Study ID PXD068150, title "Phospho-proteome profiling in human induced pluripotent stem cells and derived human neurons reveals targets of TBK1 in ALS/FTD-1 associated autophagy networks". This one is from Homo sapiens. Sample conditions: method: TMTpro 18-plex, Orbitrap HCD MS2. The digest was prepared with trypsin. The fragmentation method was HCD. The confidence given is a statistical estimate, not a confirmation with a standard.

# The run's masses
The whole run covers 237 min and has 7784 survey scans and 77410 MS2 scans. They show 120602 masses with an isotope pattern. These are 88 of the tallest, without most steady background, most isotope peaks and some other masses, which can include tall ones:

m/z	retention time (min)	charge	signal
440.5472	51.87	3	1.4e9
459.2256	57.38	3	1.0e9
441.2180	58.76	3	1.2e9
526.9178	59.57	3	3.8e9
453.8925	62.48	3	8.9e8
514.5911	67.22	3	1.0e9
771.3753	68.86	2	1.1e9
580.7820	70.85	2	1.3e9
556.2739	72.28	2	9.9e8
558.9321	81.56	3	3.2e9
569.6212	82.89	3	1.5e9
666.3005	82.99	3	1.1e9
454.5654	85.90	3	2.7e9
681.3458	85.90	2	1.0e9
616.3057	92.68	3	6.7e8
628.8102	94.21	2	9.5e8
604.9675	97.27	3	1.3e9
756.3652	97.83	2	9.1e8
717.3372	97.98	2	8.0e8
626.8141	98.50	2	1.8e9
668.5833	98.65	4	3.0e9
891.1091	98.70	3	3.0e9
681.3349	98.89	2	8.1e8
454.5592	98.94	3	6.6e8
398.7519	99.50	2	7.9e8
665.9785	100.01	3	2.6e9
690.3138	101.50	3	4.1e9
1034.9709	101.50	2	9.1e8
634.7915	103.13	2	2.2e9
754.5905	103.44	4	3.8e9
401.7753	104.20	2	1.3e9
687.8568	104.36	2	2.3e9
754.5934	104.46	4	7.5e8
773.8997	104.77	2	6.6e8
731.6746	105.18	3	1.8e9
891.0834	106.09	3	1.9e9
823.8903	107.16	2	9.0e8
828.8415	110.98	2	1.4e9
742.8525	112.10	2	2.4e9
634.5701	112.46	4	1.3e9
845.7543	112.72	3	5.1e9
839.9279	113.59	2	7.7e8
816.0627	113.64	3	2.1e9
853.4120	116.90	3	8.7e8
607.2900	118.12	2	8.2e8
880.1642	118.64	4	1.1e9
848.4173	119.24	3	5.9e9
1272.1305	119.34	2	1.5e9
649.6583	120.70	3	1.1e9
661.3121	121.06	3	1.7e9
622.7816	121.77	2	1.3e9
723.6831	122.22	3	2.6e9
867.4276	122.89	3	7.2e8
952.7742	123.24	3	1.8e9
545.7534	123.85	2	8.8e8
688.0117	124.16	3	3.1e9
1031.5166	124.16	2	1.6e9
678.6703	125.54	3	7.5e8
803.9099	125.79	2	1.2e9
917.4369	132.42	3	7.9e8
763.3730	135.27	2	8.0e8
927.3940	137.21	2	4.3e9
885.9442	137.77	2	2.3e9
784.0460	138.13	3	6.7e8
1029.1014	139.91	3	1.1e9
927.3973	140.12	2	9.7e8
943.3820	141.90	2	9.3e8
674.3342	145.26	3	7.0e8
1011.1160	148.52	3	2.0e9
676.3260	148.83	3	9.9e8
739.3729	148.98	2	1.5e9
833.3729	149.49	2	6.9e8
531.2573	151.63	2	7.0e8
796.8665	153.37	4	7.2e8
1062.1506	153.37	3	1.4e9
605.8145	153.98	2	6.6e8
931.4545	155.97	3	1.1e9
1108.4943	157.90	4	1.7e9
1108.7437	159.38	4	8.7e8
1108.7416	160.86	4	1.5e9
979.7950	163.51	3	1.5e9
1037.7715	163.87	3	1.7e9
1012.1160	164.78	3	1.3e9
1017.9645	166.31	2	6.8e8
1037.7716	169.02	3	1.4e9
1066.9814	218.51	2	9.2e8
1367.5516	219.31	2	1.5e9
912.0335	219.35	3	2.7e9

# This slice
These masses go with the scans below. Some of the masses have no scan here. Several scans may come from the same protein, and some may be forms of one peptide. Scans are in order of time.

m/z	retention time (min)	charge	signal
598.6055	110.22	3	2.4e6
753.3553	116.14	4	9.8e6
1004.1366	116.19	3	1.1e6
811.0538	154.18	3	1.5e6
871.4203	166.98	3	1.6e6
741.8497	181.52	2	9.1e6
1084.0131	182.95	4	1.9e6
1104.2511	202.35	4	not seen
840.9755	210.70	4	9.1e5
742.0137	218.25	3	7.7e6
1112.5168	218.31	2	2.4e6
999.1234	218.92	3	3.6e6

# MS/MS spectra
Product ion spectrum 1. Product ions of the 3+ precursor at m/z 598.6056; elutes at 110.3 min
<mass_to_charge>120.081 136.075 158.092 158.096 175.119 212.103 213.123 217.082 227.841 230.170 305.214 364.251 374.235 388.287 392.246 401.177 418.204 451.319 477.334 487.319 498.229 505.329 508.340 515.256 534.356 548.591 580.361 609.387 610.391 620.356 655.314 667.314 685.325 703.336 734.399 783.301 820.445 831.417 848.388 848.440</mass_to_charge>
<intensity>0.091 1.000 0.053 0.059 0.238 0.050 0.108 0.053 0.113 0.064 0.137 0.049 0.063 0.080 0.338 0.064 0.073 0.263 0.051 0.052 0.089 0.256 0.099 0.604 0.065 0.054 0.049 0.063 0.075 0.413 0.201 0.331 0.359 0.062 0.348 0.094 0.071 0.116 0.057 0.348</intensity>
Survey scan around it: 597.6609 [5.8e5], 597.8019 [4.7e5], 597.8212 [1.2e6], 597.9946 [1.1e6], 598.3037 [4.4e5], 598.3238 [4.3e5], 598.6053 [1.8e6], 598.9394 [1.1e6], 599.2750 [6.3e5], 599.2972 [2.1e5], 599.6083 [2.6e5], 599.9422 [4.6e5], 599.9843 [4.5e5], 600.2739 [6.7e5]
Best candidate: (+304.21)-SLDNNYST(+79.97)PNER
Match probability: 75%
Close rivals: (+304.21)-SLDNNYS(+79.97)TPNER, probability 25%
Same sequence; the site is what is uncertain.
Interpreted peaks (best match):
mz,ion
136.075,imm. Y
158.092,y1-17
175.119,y1
212.103,PN internal
305.214,intact tag
364.251,a1
392.246,b1
401.177,y3-17
418.204,y3
477.334,a2
487.319,b2-18
498.229,y4-17
505.329,b2
515.256,y4
620.356,b3
685.325,y6-98
734.399,b4
783.301,y6
820.445,a5
831.417,b5-17
848.388,y7-98
848.440,b5

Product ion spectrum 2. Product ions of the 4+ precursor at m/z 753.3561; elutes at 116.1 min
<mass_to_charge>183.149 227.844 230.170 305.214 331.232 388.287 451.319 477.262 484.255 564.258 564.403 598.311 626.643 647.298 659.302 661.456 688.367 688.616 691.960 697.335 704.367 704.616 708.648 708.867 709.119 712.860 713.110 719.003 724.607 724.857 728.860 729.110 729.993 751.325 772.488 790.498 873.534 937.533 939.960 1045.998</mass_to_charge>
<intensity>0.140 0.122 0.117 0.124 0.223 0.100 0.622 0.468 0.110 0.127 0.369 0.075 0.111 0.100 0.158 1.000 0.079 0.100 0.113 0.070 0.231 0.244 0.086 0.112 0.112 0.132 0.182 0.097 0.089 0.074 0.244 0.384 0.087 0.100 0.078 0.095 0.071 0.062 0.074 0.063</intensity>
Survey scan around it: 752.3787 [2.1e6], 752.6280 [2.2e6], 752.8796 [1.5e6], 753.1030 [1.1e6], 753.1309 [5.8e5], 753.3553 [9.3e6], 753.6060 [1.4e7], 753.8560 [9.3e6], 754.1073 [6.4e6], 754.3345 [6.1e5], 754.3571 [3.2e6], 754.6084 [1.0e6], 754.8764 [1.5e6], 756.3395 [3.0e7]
Best candidate: (+304.21)-GDHNRT(+79.97)LDRS(+79.97)GDLGDM(+15.99)EPLK(+304.21)
Match probability: 90%
Close rivals: nothing close
Interpreted peaks:
mz,ion
305.214,intact tag
331.232,y3^2+
451.319,y1
477.262,b2
484.255,b6-98^2+
564.403,y2
598.311,b8-98^2+
647.298,b8^2+
661.456,y3
691.960,b15^3+
728.860,precursor-98^4+
729.110,precursor-98^4+ 13C
772.488,y4-18
790.498,y4
873.534,y5-64
937.533,y5

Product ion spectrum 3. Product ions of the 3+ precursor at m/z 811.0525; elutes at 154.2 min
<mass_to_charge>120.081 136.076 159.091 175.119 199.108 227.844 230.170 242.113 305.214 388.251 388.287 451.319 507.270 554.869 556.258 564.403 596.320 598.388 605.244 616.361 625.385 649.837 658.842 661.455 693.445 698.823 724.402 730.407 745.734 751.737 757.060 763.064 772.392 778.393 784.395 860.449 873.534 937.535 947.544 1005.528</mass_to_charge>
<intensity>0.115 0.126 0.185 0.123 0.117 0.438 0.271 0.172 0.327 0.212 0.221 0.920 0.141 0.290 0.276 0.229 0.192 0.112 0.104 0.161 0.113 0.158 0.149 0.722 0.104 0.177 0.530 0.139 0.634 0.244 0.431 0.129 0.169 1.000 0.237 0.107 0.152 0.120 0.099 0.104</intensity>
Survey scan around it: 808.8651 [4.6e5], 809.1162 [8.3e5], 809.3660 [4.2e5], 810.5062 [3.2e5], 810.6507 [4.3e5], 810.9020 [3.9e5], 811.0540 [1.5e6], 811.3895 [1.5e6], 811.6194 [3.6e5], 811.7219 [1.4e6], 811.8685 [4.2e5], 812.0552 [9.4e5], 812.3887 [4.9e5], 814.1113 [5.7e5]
Compared with scan 2, this peptide measures about 579.26 Da lighter. Shared peaks include scan 2's y1, y2, y3 and y5.
Best candidate: (+304.21)-T(+79.97)LDRS(+79.97)GDLGDM(+15.99)EPLK(+304.21)
Match probability: 90%
Close rivals: nothing close
Interpreted peaks:
mz,ion
305.214,intact tag
451.319,y1
556.258,b7-98^2+
564.403,y2
605.244,b7^2+
616.361,b3-98
661.455,y3
698.823,b10-98^2+
778.393,precursor-98^3+
873.534,y5-64
937.535,y5

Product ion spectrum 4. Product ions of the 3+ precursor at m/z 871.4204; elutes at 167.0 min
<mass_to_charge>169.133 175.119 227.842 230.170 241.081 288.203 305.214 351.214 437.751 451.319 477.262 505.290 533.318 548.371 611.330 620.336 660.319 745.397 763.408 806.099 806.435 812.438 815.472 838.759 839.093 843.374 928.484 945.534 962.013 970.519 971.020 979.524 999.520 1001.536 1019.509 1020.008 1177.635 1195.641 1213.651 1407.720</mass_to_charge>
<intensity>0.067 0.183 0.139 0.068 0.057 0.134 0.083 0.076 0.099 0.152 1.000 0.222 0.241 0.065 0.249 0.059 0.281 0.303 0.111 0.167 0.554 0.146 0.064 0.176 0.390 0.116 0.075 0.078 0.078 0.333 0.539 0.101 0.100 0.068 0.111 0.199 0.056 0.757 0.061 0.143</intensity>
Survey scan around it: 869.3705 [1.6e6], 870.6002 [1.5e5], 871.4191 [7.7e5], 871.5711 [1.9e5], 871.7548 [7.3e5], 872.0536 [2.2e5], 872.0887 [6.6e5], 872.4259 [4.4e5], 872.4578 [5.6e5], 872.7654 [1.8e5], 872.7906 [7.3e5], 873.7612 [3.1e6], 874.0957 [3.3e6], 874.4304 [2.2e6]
Best candidate: (+304.21)-GDPPRLS(+79.97)PDPVAGSAVS(+79.97)QELR
Match probability: 60%
Close rivals: (+304.21)-GDPPRLS(+79.97)PDPVAGS(+79.97)AVSQELR, probability 30%
Same sequence; the site is what is uncertain.
Interpreted peaks (best match):
mz,ion
175.119,y1
288.203,y2
305.214,intact tag
351.214,PPR internal
477.262,b2
505.290,b7-98^2+
611.330,b9-98^2+
660.319,b9^2+
838.759,precursor-98^3+
839.093,precursor-98^3+ 13C
928.484,y9-98
999.520,y10-98
1019.509,y19-98^2+
1020.008,y19-98^2+ 13C
1195.641,y12-98
1407.720,y14-98

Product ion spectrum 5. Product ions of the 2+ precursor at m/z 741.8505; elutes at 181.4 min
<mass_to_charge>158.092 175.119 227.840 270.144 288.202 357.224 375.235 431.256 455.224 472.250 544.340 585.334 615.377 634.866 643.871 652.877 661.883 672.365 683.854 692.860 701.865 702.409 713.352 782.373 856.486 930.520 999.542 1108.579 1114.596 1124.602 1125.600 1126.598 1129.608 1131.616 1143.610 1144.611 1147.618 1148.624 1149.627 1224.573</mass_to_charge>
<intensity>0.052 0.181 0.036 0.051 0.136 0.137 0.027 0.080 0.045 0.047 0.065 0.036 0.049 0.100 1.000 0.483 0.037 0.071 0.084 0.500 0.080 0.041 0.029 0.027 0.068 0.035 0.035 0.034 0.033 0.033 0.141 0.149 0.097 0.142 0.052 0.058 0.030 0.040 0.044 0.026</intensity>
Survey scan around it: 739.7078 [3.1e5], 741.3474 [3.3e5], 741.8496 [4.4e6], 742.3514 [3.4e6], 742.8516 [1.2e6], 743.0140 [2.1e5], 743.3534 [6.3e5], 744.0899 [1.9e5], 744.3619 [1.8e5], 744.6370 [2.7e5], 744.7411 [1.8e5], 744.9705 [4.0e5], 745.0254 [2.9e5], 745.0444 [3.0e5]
Best candidate: (+304.21)-GS(+79.97)LASLDS(+79.97)LR
Match probability: 99%
Close rivals: nothing close
Interpreted peaks:
mz,ion
158.092,y1-17
175.119,y1
288.202,y2
357.224,y3-98
431.256,b2-98
472.250,y4-98
544.340,b3-98
585.334,y5-98
615.377,b4-98
672.365,y6-98
692.860,precursor-98^2+
702.409,b5-98
713.352,b4
782.373,b5-18
856.486,y8-98
930.520,b7-98

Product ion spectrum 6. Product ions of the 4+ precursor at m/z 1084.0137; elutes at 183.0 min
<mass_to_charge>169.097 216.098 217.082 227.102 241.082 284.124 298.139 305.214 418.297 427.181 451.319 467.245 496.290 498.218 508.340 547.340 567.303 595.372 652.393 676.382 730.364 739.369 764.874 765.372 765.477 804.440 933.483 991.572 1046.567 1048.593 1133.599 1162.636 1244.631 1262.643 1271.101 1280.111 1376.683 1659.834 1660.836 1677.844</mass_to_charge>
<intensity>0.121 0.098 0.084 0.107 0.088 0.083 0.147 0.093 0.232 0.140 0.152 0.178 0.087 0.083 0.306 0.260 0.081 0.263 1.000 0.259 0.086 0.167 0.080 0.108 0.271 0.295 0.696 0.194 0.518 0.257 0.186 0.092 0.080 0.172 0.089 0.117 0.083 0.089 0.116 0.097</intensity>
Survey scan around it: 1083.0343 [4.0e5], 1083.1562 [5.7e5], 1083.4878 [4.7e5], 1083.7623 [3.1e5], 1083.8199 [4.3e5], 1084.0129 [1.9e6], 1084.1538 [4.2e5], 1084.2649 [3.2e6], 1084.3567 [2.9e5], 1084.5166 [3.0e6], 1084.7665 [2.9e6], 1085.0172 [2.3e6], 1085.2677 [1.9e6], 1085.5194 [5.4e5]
Best candidate: (+304.21)-IEEQELSENTSLPAEEANGS(+79.97)LSEEEANGPELGSGK(+304.21)
Match probability: 45%
Close rivals: (+304.21)-IEEQELSENTSLPAEEANGSLS(+79.97)EEEANGPELGSGK(+304.21), probability 45%; (+304.21)-IEEQELSENTS(+79.97)LPAEEANGSLSEEEANGPELGSGK(+304.21), probability 5%
Same sequence; the site is what is uncertain.
Interpreted peaks (best match):
mz,ion
169.097,PA internal
216.098,NT internal
217.082,SE internal
227.102,PE internal
284.124,GPE internal
298.139,PAE internal
305.214,intact tag
418.297,b1
427.181,PAEE internal
451.319,y1
496.290,y7^2+
498.218,PAEEA internal
508.340,y2
547.340,b2
595.372,y3
652.393,y4
676.382,b3
765.477,y5
804.440,b4
933.483,b5
991.572,y7
1046.567,b6
1048.593,y8
1133.599,b7
1162.636,y9
1244.631,b8-18
1262.643,b8
1376.683,b9
1659.834,b12-18
1660.836,b12-18 13C
1677.844,b12

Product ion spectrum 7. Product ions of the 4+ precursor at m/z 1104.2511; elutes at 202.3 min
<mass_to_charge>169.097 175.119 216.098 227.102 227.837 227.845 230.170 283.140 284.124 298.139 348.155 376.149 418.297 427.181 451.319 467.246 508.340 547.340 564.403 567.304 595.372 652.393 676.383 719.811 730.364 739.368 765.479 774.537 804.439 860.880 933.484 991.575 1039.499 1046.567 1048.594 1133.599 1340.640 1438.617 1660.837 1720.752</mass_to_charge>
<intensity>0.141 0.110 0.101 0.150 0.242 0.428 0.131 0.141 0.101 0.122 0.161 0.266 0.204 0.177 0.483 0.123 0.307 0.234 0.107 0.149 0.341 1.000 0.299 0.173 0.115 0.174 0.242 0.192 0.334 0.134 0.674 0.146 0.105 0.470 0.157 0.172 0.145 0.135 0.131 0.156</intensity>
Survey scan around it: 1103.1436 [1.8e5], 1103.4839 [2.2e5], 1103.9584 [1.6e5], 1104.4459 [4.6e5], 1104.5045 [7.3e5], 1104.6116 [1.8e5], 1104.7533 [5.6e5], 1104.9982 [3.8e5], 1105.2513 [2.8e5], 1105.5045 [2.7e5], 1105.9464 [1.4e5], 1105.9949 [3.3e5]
Best candidate: (+304.21)-IEEQELSENTSLPAEEAN(+0.98)GS(+79.97)LS(+79.97)EEEANGPELGSGK(+304.21)
Match probability: 45%
Close rivals: (+304.21)-IEEQELSENTSLPAEEANGS(+79.97)LS(+79.97)EEEAN(+0.98)GPELGSGK(+304.21), probability 35%
Interpreted peaks (best match):
mz,ion
169.097,PA internal
216.098,NT internal
227.102,PE internal
284.124,GPE internal
298.139,PAE internal
418.297,b1
427.181,PAEE internal
451.319,y1
508.340,y2
547.340,b2
595.372,y3
652.393,y4
676.383,b3
765.479,y5
804.439,b4
933.484,b5
991.575,y7
1046.567,b6
1048.594,y8
1133.599,b7

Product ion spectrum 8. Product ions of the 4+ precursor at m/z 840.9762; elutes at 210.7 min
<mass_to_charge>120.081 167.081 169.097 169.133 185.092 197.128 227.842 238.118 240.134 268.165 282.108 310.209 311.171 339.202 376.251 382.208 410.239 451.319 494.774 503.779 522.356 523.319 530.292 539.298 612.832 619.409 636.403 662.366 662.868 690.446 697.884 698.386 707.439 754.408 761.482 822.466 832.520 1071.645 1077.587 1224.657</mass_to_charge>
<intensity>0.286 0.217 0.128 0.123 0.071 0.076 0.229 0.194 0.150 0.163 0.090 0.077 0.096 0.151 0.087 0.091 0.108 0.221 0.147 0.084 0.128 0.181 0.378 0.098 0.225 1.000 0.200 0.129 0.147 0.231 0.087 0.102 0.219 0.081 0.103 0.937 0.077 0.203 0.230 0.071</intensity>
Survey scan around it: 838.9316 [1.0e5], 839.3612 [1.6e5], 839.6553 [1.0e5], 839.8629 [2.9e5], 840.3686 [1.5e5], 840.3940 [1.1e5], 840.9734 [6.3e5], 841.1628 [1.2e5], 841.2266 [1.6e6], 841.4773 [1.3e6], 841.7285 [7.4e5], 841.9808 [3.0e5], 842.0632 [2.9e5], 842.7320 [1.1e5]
Best candidate: (+304.21)-AFLADPSAFVAAAPVAAATTAAPAAAAAPAK(+304.21)
Match probability: 90%
Close rivals: nothing close
Interpreted peaks:
mz,ion
120.081,imm. F
167.081,PS-18 internal
169.097,AP internal
169.133,PV-28 internal
185.092,PS internal
197.128,PV internal
240.134,AAP internal
268.165,APV internal
310.209,y3^2+
311.171,AAAP internal
339.202,AAPV internal
376.251,b1
382.208,PAAAA internal
410.239,PVAAA internal
451.319,y1
522.356,y2
523.319,b2
619.409,y3
636.403,b3
690.446,y4
707.439,b4
761.482,y5
822.466,b5
832.520,y6
1071.645,y9
1077.587,b8
1224.657,b9

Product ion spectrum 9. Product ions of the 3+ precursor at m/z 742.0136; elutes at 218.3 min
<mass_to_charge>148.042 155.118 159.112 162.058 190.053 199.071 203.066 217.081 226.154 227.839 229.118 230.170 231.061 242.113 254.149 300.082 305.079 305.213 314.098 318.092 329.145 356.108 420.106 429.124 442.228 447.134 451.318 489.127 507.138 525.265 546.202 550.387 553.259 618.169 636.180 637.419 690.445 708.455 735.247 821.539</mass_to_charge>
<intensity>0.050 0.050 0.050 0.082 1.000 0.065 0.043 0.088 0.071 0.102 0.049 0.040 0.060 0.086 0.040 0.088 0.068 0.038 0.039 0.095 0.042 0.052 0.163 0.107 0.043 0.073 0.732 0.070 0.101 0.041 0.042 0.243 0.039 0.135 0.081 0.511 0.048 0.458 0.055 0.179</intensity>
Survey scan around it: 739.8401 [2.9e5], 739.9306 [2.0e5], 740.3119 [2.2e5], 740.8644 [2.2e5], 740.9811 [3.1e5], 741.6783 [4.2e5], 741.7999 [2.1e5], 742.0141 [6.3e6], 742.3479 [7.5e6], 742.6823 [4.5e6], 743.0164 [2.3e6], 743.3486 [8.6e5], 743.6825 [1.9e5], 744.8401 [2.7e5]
Best candidate: (+42.01)-M(+15.99)DDSEVESTAS(+79.97)ILASVK(+304.21)
Match probability: 40%
Close rivals: (+42.01)-M(+15.99)DDSEVES(+79.97)TASILASVK(+304.21), probability 35%; (+42.01)-M(+15.99)DDSEVEST(+79.97)ASILASVK(+304.21), probability 20%
Same sequence; the site is what is uncertain.
Interpreted peaks (best match):
mz,ion
162.058,a1
190.053,b1
199.071,SE-18 internal
203.066,DS internal
217.081,SE internal
229.118,EV internal
231.061,DD internal
300.082,DDS-18 internal
305.079,b2
305.213,intact tag
318.092,DDS internal
356.108,b3-64
420.106,b3
447.134,DDSE internal
451.318,y1
489.127,b4-18
507.138,b4
550.387,y2
618.169,b5-18
636.180,b5
637.419,y3
690.445,y4-18
708.455,y4
735.247,b6
821.539,y5

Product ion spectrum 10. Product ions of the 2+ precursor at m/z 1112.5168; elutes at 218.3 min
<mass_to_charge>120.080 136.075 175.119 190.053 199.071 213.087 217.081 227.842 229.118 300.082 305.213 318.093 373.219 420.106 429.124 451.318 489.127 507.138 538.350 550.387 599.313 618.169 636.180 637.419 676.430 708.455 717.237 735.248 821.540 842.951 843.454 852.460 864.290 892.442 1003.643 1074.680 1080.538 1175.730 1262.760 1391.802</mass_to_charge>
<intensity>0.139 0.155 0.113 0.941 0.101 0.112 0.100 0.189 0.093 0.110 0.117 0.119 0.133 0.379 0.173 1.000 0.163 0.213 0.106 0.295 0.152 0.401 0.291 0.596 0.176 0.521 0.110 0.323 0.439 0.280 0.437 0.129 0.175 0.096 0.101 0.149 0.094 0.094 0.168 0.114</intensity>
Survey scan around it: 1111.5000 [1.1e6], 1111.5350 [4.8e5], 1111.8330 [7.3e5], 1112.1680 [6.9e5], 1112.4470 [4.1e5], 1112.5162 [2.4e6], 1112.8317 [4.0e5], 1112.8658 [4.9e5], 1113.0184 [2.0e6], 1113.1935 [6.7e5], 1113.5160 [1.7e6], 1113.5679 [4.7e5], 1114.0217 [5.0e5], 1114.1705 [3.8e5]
Best candidate: (+42.01)-M(+15.99)DDSEVESTAS(+79.97)ILASVK(+304.21)
Match probability: 98%
Close rivals: nothing close
Interpreted peaks:
mz,ion
190.053,b1
199.071,SE-18 internal
217.081,SE internal
229.118,EV internal
300.082,DDS-18 internal
305.213,intact tag
318.093,DDS internal
420.106,b3
451.318,y1
489.127,b4-18
507.138,b4
550.387,y2
618.169,b5-18
636.180,b5
637.419,y3
708.455,y4
717.237,b6-18
735.248,b6
821.540,y5
864.290,b7
1003.643,y7-98
1074.680,y8-98
1175.730,y9-98
1262.760,y10-98
1391.802,y11-98

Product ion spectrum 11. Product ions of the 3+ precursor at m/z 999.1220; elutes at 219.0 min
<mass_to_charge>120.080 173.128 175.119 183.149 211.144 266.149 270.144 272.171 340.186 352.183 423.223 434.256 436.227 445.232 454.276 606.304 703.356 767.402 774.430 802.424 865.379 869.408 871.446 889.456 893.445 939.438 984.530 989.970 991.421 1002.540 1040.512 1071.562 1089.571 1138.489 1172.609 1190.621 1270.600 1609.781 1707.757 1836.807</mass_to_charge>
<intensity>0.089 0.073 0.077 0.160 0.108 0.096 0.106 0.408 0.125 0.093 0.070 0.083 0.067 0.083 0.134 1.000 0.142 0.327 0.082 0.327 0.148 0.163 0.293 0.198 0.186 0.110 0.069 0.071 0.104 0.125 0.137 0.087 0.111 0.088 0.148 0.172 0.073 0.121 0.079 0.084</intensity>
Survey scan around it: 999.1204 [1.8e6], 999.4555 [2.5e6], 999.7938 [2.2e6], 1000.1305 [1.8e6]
Best candidate: (+304.21)-EGDPVSLSTPLETEFGS(+79.97)PSELS(+79.97)PR
Match probability: 98%
Close rivals: nothing close
Interpreted peaks:
mz,ion
120.080,imm. F
175.119,y1
183.149,PL-28 internal
211.144,PL internal
272.171,y2
340.186,PLE internal
434.256,b1
454.276,y4-98
606.304,b3
703.356,b4
767.402,y7-98
774.430,a5
802.424,b5
865.379,y7
871.446,b6-18
889.456,b6
984.530,b7-18
991.421,y9-98
1002.540,b7
1071.562,b8-18
1089.571,b8
1138.489,y10-98
1172.609,b9-18
1190.621,b9
1707.757,y15-98

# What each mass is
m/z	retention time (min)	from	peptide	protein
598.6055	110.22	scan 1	(+304.21)-SLDNNYST(+79.97)PNER (site uncertain)	CTNND1
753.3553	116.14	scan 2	(+304.21)-GDHNRT(+79.97)LDRS(+79.97)GDLGDM(+15.99)EPLK(+304.21)	CTNND1
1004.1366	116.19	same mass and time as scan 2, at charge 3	(+304.21)-GDHNRT(+79.97)LDRS(+79.97)GDLGDM(+15.99)EPLK(+304.21)	CTNND1
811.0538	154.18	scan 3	(+304.21)-T(+79.97)LDRS(+79.97)GDLGDM(+15.99)EPLK(+304.21)	CTNND1
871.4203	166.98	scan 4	(+304.21)-GDPPRLS(+79.97)PDPVAGSAVS(+79.97)QELR (site uncertain)	WRAP53
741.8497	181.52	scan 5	(+304.21)-GS(+79.97)LASLDS(+79.97)LR	CTNND1
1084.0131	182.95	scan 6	(+304.21)-IEEQELSENTSLPAEEANGS(+79.97)LSEEEANGPELGSGK(+304.21) (site uncertain)	WRAP53
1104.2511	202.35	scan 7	(+304.21)-IEEQELSENTSLPAEEAN(+0.98)GS(+79.97)LS(+79.97)EEEANGPELGSGK(+304.21) (only a guess)	WRAP53, if the peptide is right
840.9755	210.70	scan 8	(+304.21)-AFLADPSAFVAAAPVAAATTAAPAAAAAPAK(+304.21)	RPLP0
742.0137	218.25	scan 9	(+42.01)-M(+15.99)DDSEVESTAS(+79.97)ILASVK(+304.21) (site uncertain)	CTNND1
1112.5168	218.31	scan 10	(+42.01)-M(+15.99)DDSEVESTAS(+79.97)ILASVK(+304.21)	CTNND1
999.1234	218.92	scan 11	(+304.21)-EGDPVSLSTPLETEFGS(+79.97)PSELS(+79.97)PR	WRAP53

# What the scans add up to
- Scans 1, 2, 3, 5, 9 and 10: 5 peptides of Catenin delta-1 (CTNND1, O60716). These scans cover residues 1-17, 345-354 and 899-930 of its 968 residues.
- Scans 4, 6 and 11: 3 peptides of Telomerase Cajal body protein 1 (WRAP53, Q9BUR4). These scans cover residues 48-127 of its 548 residues. Scan 7 may belong here too.